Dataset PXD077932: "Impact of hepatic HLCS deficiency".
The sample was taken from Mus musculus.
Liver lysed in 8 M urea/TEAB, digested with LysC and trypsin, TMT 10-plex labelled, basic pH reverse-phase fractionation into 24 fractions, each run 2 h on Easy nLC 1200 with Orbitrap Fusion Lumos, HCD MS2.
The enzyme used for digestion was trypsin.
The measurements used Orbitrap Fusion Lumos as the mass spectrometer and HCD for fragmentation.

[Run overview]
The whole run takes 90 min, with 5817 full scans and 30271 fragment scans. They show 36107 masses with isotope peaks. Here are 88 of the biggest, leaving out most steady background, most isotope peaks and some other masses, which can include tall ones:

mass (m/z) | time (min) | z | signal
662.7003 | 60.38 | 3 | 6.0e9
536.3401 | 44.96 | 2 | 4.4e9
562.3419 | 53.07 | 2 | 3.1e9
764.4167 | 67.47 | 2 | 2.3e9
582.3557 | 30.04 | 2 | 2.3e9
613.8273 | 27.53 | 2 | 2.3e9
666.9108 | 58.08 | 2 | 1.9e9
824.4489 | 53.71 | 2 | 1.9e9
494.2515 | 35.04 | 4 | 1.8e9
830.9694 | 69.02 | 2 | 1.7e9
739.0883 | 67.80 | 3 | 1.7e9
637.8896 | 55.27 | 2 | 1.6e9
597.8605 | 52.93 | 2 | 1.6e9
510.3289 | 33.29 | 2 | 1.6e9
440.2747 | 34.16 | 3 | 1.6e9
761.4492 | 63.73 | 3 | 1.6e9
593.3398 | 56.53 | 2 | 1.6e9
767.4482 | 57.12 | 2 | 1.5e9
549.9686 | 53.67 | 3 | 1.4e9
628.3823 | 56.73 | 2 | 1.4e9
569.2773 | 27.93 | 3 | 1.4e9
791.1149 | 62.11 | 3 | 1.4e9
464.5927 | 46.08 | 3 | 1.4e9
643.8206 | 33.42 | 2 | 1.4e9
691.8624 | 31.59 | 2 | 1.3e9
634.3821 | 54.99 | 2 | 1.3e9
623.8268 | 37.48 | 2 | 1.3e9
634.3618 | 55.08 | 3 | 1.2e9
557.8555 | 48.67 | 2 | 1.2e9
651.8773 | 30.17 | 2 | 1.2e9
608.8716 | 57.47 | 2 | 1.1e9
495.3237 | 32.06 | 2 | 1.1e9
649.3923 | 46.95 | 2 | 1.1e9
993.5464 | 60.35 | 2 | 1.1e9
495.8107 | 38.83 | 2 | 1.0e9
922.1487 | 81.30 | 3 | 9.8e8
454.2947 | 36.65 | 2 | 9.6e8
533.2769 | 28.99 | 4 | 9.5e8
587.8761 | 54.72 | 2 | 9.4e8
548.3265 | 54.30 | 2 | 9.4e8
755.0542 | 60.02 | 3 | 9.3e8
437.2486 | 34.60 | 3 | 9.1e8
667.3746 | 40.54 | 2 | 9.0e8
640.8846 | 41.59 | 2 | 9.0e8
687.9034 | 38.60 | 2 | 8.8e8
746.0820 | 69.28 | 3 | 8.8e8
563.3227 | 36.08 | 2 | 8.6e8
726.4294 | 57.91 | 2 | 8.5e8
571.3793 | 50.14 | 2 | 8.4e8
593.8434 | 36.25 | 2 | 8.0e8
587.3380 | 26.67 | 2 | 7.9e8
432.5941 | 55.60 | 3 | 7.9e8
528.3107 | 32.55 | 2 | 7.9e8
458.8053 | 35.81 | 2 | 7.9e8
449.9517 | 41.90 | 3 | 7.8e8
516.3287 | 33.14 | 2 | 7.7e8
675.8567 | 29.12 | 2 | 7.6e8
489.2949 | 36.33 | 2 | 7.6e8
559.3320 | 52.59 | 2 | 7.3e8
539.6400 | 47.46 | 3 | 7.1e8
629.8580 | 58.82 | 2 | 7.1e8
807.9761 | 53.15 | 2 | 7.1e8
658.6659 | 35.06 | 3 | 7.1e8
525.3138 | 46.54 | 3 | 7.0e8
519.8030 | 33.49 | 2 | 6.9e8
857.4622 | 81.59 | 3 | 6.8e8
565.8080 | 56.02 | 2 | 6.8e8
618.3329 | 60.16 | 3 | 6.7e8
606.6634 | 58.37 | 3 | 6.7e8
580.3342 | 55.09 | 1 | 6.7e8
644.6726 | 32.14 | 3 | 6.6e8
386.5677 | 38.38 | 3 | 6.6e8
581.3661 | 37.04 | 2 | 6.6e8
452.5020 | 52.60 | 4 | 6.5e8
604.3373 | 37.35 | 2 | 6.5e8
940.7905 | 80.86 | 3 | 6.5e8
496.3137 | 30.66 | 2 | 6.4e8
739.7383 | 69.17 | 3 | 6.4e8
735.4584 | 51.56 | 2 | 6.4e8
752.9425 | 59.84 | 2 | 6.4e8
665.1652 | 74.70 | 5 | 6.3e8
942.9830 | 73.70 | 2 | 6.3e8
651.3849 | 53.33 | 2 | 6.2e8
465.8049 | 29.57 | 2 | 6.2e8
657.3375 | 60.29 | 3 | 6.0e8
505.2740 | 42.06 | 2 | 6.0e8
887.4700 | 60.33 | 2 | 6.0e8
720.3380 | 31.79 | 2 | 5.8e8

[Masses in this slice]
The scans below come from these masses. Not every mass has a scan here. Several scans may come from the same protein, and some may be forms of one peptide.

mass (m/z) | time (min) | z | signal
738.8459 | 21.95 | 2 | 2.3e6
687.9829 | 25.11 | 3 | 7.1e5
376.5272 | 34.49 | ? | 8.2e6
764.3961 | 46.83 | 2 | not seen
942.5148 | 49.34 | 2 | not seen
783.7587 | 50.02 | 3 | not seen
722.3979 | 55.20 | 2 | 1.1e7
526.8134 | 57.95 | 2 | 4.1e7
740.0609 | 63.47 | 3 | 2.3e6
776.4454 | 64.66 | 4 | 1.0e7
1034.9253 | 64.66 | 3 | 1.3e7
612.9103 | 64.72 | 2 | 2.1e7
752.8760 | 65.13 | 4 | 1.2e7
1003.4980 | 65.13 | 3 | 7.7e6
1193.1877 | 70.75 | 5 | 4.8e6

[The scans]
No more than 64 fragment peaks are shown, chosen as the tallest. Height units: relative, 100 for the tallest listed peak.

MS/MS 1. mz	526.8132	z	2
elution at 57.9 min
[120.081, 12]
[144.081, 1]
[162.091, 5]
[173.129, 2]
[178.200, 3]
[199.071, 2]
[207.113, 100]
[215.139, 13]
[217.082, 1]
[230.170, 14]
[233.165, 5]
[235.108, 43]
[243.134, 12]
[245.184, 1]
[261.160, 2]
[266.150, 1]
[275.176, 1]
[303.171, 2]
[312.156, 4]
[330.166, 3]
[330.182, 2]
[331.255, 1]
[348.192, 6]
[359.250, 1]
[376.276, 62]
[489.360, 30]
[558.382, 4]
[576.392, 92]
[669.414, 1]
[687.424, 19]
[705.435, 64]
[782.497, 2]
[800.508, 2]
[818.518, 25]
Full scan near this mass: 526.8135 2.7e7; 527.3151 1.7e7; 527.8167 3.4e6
Rank 1: SFLESLK(tmt) (99%)
Assignments: y1 at 376.276; y2 at 489.360; y3 at 576.392; y4 at 705.435; y5 at 818.518; b2 at 235.108; b3 at 348.192; y1-NH3 at 359.250; y3-H2O at 558.382; y4-H2O at 687.424; y5-H2O at 800.508; b3-H2O at 330.182; a2 at 207.113; int(ES-H2O) at 199.071; int(LE-CO) at 215.139; int(ES) at 217.082; int(FL-CO) at 233.165; int(LE) at 243.134; int(FL) at 261.160; int(LES-H2O) at 312.156; int(LES) at 330.166; immonium F at 120.081; tag ion at 230.170

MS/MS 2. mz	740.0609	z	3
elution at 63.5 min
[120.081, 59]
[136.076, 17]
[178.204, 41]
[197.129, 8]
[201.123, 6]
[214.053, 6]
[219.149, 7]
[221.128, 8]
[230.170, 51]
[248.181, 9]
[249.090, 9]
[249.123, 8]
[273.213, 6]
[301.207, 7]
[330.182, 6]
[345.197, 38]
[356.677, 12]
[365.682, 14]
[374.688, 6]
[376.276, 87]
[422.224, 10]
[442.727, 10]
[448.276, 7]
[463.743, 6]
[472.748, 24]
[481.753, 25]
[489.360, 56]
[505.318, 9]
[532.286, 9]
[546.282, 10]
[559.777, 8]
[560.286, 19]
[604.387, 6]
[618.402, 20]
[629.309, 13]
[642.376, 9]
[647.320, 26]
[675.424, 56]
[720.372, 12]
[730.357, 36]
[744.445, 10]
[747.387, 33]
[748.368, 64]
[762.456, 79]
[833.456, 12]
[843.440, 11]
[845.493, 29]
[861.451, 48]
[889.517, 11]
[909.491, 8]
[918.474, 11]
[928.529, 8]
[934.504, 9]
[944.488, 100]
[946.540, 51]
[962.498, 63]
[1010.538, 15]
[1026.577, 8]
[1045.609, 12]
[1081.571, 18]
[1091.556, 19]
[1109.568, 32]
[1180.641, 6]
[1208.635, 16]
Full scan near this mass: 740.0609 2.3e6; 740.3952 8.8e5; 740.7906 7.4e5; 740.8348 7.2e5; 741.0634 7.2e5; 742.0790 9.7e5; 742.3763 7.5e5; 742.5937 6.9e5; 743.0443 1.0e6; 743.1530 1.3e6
Rank 1: (tmt)-N(deam)TNSTLTFVTM(ox)SGELK(tmt) (98%)
Assignments: y1 at 376.276; y2 at 489.360; y3 at 618.402; y4 at 675.424; y5 at 762.456; y6 at 909.491; y7 at 1010.538; b1 at 345.197; b3 at 560.286; b4 at 647.320; b5 at 748.368; b6 at 861.451; b7 at 962.498; b8 at 1109.568; b9 at 1208.635; y5-H2O at 744.445; y6-CH4SO at 845.493; y7-CH4SO at 946.540; y8-CH4SO at 1045.609; b4-H2O at 629.309; b5-H2O at 730.357; b6-H2O at 843.440; b7-H2O at 944.488; b8-H2O at 1091.556; a5 at 720.372; a6 at 833.456; a7 at 934.504; a8 at 1081.571; a9 at 1180.641; int(VT) at 201.123; int(TF-CO) at 221.128; int(TM(ox)) at 249.090; int(TF) at 249.123; immonium F at 120.081; tag ion at 230.170

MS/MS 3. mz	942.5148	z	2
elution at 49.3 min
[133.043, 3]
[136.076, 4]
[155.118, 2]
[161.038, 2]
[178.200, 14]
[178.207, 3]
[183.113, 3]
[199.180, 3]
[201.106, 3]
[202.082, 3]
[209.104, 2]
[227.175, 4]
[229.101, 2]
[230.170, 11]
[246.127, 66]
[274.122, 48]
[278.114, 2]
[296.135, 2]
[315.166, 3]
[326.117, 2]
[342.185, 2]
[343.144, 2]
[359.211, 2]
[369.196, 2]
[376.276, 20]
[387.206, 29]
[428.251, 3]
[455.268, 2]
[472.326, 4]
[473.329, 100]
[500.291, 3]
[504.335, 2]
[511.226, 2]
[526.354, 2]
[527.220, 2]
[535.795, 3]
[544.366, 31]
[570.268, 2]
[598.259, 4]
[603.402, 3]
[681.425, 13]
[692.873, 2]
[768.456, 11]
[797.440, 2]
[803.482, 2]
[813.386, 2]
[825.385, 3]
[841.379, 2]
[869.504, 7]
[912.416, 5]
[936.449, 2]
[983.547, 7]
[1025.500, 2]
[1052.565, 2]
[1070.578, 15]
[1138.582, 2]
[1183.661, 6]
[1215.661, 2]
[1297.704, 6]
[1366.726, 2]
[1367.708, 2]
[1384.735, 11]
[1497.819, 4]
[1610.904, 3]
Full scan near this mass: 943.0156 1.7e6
Rank 1: C(cam)ILLSNLSNTSHAPK(tmt) (99%)
Assignments: y1 at 376.276; y2 at 473.329; y3 at 544.366; y4 at 681.425; y5 at 768.456; y6 at 869.504; y7 at 983.547; y8 at 1070.578; y8(2+) at 535.795; y9 at 1183.661; y10 at 1297.704; y11 at 1384.735; y11(2+) at 692.873; y12 at 1497.819; y13 at 1610.904; b2 at 274.122; b3 at 387.206; b4 at 500.291; y3-H2O at 526.354; y8-H2O at 1052.565; y11-H2O at 1366.726; y11-NH3 at 1367.708; y13-NH3(2+) at 797.440; b3-H2O at 369.196; a1 at 133.043; a2 at 246.127; a3 at 359.211; int(IL-CO) at 199.180; int(SN) at 202.082; int(HA) at 209.104; int(IL) at 227.175; int(SHA) at 296.135; int(LSN) at 315.166; int(LLSN) at 428.251; tag ion at 230.170

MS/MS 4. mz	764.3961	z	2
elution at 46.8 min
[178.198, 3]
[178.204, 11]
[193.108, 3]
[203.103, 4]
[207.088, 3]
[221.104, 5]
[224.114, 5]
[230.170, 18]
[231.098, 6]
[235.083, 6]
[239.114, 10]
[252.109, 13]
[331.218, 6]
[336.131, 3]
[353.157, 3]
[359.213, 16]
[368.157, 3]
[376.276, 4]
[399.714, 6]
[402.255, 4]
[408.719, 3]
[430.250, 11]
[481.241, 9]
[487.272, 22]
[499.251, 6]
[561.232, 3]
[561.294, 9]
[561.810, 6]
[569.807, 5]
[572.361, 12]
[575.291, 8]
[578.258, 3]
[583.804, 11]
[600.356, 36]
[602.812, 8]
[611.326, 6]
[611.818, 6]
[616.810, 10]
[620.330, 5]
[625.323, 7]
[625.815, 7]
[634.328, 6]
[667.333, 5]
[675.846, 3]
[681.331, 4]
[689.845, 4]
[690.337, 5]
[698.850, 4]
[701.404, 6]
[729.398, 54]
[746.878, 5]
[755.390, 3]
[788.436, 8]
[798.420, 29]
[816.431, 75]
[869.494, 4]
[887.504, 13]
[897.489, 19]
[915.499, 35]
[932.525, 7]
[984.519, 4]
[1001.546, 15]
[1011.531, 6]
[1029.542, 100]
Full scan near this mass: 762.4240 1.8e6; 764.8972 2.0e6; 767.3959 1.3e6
Rank 1: (tmt)-EAGIESVNHTEL (99%)
Assignments: y4 at 499.251; b1 at 359.213; b2 at 430.250; b3 at 487.272; b4 at 600.356; b5 at 729.398; b6 at 816.431; b7 at 915.499; b8 at 1029.542; b9(2+) at 583.804; b10(2+) at 634.328; b11(2+) at 698.850; y4-H2O at 481.241; b6-H2O at 798.420; b7-H2O at 897.489; b8-H2O at 1011.531; b9-NH3(2+) at 575.291; b10-H2O(2+) at 625.323; b10-NH3(2+) at 625.815; b11-H2O(2+) at 689.845; b11-NH3(2+) at 690.337; a1 at 331.218; a2 at 402.255; a4 at 572.361; a5 at 701.404; a6 at 788.436; a7 at 887.504; a8 at 1001.546; parent-H2O(2+) at 755.390; int(TE-CO) at 203.103; int(HT-H2O) at 221.104; int(NH-CO) at 224.114; int(TE) at 231.098; int(HT) at 239.114; int(NH) at 252.109; int(NHT) at 353.157; int(HTE) at 368.157; tag ion at 230.170

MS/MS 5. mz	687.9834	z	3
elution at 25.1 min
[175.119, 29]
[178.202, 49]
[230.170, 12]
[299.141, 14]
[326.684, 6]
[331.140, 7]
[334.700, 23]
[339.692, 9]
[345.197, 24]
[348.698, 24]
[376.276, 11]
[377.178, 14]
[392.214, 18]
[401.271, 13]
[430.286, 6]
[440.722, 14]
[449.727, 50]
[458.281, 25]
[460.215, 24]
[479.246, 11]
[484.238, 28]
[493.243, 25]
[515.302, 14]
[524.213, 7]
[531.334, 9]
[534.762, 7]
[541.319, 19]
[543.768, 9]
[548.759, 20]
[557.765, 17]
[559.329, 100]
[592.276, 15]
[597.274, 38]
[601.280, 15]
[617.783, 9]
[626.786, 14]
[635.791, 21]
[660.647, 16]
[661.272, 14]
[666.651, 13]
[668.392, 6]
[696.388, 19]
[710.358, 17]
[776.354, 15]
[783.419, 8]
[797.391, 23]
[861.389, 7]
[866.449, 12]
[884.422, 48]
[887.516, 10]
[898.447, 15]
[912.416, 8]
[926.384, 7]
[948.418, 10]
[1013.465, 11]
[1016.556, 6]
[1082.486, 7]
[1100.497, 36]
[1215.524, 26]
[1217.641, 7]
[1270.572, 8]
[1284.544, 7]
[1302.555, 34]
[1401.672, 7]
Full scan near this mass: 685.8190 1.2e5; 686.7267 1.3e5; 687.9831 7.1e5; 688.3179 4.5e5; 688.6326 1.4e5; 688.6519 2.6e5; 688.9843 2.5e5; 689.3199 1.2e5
Rank 1: (tmt)-DLTHSDSESSLHM(ox)SDR (99%)
Assignments: y1 at 175.119; y3 at 377.178; y4 at 524.213; y5 at 661.272; y5(2+) at 331.140; y7 at 861.389; y8 at 948.418; b1 at 345.197; b2 at 458.281; b3 at 559.329; b4 at 696.388; b4(2+) at 348.698; b5 at 783.419; b5(2+) at 392.214; b6 at 898.447; b6(2+) at 449.727; b7(2+) at 493.243; b8(2+) at 557.765; b9(2+) at 601.280; b11 at 1401.672; y4-CH4SO at 460.215; y5-CH4SO at 597.274; y5-CH4SO(2+) at 299.141; y6-CH4SO at 710.358; y7-CH4SO at 797.391; y8-CH4SO at 884.422; y9-CH4SO at 1013.465; y10-CH4SO at 1100.497; y11-CH4SO at 1215.524; y12-CH4SO at 1302.555; b3-H2O at 541.319; b4-H2O(2+) at 339.692; b6-H2O(2+) at 440.722; b7-H2O(2+) at 484.238; b8-H2O(2+) at 548.759; b9-H2O(2+) at 592.276; b10-H2O at 1270.572; b10-H2O(2+) at 635.791; a2 at 430.286; a3 at 531.334; a4 at 668.392; parent-CH4SO(3+) at 666.651; tag ion at 230.170

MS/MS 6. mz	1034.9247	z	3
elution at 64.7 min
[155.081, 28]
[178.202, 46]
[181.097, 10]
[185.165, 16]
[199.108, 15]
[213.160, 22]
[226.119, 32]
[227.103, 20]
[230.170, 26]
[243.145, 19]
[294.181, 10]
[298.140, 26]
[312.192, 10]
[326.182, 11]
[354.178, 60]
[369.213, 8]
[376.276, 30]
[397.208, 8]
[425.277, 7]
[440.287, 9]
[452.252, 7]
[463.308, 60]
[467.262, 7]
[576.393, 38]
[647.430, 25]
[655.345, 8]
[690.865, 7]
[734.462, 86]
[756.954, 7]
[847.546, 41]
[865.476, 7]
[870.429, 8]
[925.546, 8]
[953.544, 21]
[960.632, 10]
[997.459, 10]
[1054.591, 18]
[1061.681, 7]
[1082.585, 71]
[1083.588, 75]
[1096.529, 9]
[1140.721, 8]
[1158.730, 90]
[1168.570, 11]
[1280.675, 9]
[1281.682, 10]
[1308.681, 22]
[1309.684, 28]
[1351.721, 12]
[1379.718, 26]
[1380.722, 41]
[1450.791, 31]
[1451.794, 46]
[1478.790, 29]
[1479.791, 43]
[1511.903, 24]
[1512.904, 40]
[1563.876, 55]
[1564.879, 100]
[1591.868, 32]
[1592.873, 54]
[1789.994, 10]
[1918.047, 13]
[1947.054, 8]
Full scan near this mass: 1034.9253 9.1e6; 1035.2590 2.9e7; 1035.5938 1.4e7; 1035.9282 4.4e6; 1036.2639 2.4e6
Rank 1: VLVQVREEEPEAVLPGAQPTLISAISK(tmt) (99%)
Assignments: y1 at 376.276; y2 at 463.308; y3 at 576.393; y4 at 647.430; y5 at 734.462; y6 at 847.546; y7 at 960.632; y8 at 1061.681; y9 at 1158.730; y13 at 1511.903; b2 at 213.160; b4 at 440.287; b8 at 953.544; b9 at 1082.585; b11 at 1308.681; b12 at 1379.718; b13 at 1478.790; b14 at 1591.868; y9-H2O at 1140.721; a2 at 185.165; a8 at 925.546; a9 at 1054.591; a12 at 1351.721; a13 at 1450.791; a14 at 1563.876; int(PGA) at 226.119; int(PTL-H2O) at 294.181; int(PEA) at 298.140; int(PTL) at 312.192; int(PGAQ) at 354.178; int(PEAV) at 397.208; int(PTLI) at 425.277; tag ion at 230.170; b9 13C at 1083.588; b11 13C at 1309.684; b12 13C at 1380.722; a13 13C at 1451.794; b13 13C at 1479.791; y13 13C at 1512.904; a14 13C at 1564.879; b14 13C at 1592.873

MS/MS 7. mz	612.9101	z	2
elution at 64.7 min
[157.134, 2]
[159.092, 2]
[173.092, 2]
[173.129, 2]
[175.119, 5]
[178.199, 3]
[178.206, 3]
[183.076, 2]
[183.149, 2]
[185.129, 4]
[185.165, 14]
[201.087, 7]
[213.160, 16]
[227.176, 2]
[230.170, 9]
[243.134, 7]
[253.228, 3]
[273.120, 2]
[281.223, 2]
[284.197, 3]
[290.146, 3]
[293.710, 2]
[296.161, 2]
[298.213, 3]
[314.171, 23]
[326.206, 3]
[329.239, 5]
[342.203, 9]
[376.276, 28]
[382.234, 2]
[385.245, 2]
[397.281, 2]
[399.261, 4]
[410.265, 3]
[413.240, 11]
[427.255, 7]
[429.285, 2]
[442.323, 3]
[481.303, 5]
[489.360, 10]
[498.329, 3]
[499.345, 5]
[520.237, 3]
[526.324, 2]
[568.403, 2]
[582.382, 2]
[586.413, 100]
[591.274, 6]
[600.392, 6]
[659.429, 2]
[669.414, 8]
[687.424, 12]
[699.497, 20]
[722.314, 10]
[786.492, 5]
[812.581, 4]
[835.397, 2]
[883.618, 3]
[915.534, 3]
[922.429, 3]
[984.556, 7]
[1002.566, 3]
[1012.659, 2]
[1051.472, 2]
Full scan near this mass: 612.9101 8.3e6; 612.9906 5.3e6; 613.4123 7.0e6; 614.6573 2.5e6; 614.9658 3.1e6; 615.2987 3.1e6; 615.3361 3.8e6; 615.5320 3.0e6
Rank 1: VLEALLPLK(tmt) (99%)
Assignments: y1 at 376.276; y2 at 489.360; y3 at 586.413; y4 at 699.497; y5 at 812.581; y6 at 883.618; y7 at 1012.659; b2 at 213.160; b3 at 342.203; b4 at 413.240; b5 at 526.324; y3-H2O at 568.403; a2 at 185.165; a4 at 385.245; a5 at 498.329; int(AL-CO) at 157.134; int(EA-CO) at 173.092; int(EA-H2O) at 183.076; int(AL) at 185.129; int(EA) at 201.087; int(LL) at 227.176; int(LE) at 243.134; int(LEA-H2O) at 296.161; int(ALL) at 298.213; int(LEA) at 314.171; int(LEAL) at 427.255; tag ion at 230.170

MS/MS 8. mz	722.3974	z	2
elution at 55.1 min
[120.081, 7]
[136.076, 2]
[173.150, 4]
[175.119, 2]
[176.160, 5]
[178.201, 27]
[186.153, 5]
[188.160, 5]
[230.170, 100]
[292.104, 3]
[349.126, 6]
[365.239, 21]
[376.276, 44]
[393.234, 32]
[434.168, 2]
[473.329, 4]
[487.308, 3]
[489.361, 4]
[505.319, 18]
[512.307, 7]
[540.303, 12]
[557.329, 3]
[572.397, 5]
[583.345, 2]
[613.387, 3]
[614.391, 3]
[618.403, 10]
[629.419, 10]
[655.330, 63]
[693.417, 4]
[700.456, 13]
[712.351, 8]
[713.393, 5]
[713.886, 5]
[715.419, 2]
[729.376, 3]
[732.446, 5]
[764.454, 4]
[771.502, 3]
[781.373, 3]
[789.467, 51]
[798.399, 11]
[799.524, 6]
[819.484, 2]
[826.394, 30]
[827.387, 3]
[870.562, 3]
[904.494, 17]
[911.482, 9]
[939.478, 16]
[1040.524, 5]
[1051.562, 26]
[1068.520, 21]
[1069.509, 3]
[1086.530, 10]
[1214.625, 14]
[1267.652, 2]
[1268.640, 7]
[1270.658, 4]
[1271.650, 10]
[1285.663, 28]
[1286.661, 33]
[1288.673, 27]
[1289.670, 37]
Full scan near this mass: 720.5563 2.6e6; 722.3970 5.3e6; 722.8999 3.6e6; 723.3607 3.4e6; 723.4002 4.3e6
Rank 1: (tmt)-YFDGNLEK(tmt) (99%)
Assignments: y1 at 376.276; y2 at 505.319; y3 at 618.403; y4 at 732.446; y5 at 789.467; y6 at 904.494; y7 at 1051.562; b1 at 393.234; b2 at 540.303; b3 at 655.330; b4 at 712.351; b5 at 826.394; b6 at 939.478; b7 at 1068.520; y2-H2O at 487.308; y4-NH3 at 715.419; a1 at 365.239; a2 at 512.307; a5 at 798.399; a6 at 911.482; a7 at 1040.524; parent-H2O(2+) at 713.393; parent-NH3(2+) at 713.886; int(FDGN) at 434.168; immonium F at 120.081; immonium Y at 136.076; tag ion at 230.170

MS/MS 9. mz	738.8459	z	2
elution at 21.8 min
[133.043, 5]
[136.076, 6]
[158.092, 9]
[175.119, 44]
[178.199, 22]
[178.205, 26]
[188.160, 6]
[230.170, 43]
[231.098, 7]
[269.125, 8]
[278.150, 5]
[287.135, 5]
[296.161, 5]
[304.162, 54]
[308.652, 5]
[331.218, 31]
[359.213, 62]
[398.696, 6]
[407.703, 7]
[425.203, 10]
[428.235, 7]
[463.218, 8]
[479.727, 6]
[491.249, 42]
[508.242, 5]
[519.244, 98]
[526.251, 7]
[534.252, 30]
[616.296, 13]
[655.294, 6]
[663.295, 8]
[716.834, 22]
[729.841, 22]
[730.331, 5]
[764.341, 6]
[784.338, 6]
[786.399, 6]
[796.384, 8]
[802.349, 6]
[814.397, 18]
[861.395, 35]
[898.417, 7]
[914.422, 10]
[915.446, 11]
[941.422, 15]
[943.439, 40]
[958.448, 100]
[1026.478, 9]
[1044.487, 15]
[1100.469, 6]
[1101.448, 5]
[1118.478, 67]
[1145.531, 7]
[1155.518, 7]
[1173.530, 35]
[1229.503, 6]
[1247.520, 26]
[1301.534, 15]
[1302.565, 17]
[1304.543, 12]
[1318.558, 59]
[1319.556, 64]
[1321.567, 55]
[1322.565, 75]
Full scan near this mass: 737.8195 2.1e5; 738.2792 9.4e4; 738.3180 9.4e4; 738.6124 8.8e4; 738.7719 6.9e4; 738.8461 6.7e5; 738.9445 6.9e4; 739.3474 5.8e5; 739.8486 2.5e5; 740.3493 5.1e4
Rank 1: (tmt)-EC(cam)PPTETEER (99%)
Assignments: y1 at 175.119; y2 at 304.162; y4 at 534.252; y5 at 663.295; y6 at 764.341; y7 at 861.395; y8 at 958.448; y8(2+) at 479.727; y9 at 1118.478; b1 at 359.213; b2 at 519.244; b3 at 616.296; b5 at 814.397; b6 at 943.439; b7 at 1044.487; b8 at 1173.530; b9 at 1302.565; y1-NH3 at 158.092; y2-NH3 at 287.135; y8-NH3 at 941.422; y9-H2O at 1100.469; y9-NH3 at 1101.448; b5-H2O at 796.384; b7-H2O at 1026.478; b8-H2O at 1155.518; a1 at 331.218; a2 at 491.249; a5 at 786.399; a6 at 915.446; a8 at 1145.531; parent-H2O(2+) at 729.841; parent-NH3(2+) at 730.331; int(TE) at 231.098; int(PPT-H2O) at 278.150; int(PPT) at 296.161; int(PPTE) at 425.203; int(PPTET) at 526.251; int(PPTETE) at 655.294; immonium C(cam) at 133.043; tag ion at 230.170

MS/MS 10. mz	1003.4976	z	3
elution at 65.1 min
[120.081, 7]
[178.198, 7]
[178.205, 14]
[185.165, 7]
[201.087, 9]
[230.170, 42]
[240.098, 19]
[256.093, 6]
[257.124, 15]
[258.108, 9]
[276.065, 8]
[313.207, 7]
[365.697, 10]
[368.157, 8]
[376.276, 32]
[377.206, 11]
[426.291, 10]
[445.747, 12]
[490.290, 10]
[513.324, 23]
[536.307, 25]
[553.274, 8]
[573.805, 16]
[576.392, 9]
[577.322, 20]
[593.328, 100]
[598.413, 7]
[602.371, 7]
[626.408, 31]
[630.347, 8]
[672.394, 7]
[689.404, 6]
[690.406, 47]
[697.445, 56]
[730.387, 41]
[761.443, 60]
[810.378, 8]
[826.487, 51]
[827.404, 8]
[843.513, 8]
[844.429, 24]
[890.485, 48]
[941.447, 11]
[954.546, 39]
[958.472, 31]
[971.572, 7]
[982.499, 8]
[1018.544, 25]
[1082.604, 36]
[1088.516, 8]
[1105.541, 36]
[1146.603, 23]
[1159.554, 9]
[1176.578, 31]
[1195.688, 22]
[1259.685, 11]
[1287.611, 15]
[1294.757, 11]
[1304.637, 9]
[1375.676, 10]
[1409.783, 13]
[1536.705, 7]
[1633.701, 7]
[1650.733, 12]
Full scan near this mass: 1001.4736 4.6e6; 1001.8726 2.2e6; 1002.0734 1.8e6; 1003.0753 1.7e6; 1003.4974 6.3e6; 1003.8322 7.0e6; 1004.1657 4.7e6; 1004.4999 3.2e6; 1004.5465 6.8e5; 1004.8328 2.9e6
Rank 1: (tmt)-M(ox)LSLAEQQLVDC(cam)AQAFNNHGC(cam)K(tmt) (99%)
Assignments: y1 at 376.276; y2 at 536.307; y3 at 593.328; y4 at 730.387; y4(2+) at 365.697; y5 at 844.429; y6 at 958.472; y7 at 1105.541; y7(2+) at 553.274; y8 at 1176.578; y9 at 1304.637; y10 at 1375.676; y12 at 1650.733; b1 at 377.206; b2 at 490.290; b3 at 577.322; b4 at 690.406; b5 at 761.443; b6 at 890.485; b7 at 1018.544; b8 at 1146.603; b9 at 1259.685; y5-NH3 at 827.404; y6-NH3 at 941.447; y7-NH3 at 1088.516; y8-NH3 at 1159.554; y9-NH3 at 1287.611; y12-NH3 at 1633.701; b2-CH4SO at 426.291; b3-CH4SO at 513.324; b4-CH4SO at 626.408; b4-H2O at 672.394; b5-CH4SO at 697.445; b6-CH4SO at 826.487; b7-CH4SO at 954.546; b8-CH4SO at 1082.604; b9-CH4SO at 1195.688; b10-CH4SO at 1294.757; b11-CH4SO at 1409.783; int(AE) at 201.087; int(EQ-H2O) at 240.098; int(QQ) at 257.124; int(EQ) at 258.108; int(DC(cam)) at 276.065; immonium F at 120.081; tag ion at 230.170

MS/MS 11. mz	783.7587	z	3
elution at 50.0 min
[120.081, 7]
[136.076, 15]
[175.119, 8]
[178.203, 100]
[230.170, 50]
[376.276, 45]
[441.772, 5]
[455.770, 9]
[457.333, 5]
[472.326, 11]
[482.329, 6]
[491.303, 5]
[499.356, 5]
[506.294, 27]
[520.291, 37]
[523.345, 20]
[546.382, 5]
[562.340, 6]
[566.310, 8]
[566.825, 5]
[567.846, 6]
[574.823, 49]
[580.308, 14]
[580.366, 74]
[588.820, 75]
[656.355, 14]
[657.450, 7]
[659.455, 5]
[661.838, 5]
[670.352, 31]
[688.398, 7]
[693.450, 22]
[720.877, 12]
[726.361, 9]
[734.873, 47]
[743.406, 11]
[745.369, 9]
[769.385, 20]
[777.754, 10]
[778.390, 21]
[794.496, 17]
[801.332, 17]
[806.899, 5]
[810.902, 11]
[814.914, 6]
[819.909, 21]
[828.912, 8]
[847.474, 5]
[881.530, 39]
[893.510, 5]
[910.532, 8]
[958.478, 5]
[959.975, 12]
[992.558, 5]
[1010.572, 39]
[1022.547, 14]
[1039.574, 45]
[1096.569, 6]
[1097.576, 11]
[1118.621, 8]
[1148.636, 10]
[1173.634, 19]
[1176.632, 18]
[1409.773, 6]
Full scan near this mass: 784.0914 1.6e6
Rank 1: (tmt)-IRPGEQEHYESTIGFK(tmt) (99%)
Assignments: y1 at 376.276; y2 at 523.345; y3 at 580.366; y4 at 693.450; y5 at 794.496; y6 at 881.530; y7 at 1010.572; y8 at 1173.634; b2 at 499.356; b6 at 910.532; b6(2+) at 455.770; b7 at 1039.574; b7(2+) at 520.291; b8 at 1176.632; b8(2+) at 588.820; b9(2+) at 670.352; b10(2+) at 734.873; b11(2+) at 778.390; b12(2+) at 828.912; y7-H2O at 992.558; b2-NH3 at 482.329; b6-NH3 at 893.510; b7-NH3 at 1022.547; b8-NH3(2+) at 580.308; b9-NH3(2+) at 661.838; b10-NH3(2+) at 726.361; b11-H2O(2+) at 769.385; b12-H2O(2+) at 819.909; a8 at 1148.636; parent-H2O(3+) at 777.754; immonium F at 120.081; immonium Y at 136.076; tag ion at 230.170

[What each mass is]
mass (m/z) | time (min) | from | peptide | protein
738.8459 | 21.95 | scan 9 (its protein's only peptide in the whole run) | (tmt)-EC(cam)PPTETEER | Mlycd (rests on one peptide)
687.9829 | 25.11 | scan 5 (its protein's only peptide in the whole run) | (tmt)-DLTHSDSESSLHM(ox)SDR | Stim1 (rests on one peptide)
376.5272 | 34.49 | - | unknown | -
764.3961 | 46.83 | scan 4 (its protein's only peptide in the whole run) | (tmt)-EAGIESVNHTEL | Abcc2 (rests on one peptide)
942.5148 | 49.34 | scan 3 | C(cam)ILLSNLSNTSHAPK(tmt) | Fasn
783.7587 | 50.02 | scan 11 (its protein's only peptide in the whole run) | (tmt)-IRPGEQEHYESTIGFK(tmt) | Epb41 (rests on one peptide)
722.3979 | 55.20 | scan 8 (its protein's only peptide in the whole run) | (tmt)-YFDGNLEK(tmt) | Arih1 (rests on one peptide)
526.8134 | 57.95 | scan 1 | SFLESLK(tmt) | Pbld2 (or a close relative)
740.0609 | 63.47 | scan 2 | (tmt)-N(deam)TNSTLTFVTM(ox)SGELK(tmt) | Pbld2
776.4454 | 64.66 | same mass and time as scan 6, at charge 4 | VLVQVREEEPEAVLPGAQPTLISAISK(tmt) | Fasn
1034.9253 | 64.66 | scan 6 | VLVQVREEEPEAVLPGAQPTLISAISK(tmt) | Fasn
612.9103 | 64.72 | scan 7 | VLEALLPLK(tmt) | Fasn
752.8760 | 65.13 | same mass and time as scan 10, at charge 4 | (tmt)-M(ox)LSLAEQQLVDC(cam)AQAFNNHGC(cam)K(tmt) | Ctsh
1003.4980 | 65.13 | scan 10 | (tmt)-M(ox)LSLAEQQLVDC(cam)AQAFNNHGC(cam)K(tmt) | Ctsh
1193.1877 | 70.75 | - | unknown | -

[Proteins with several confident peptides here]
- Scans 1 and 2: 2 peptides of Phenazine biosynthesis-like domain-containing protein 2 (Pbld2, Q9CXN7). These scans cover residues 96-111 and 172-178 of its 288 residues. 1 of the peptides could also come from a close relative.
- Scans 3, 6 and 7: 3 peptides of Fatty acid synthase (Fasn, P19096). These scans cover residues 1464-1478, 1845-1871 and 2376-2384 of its 2504 residues.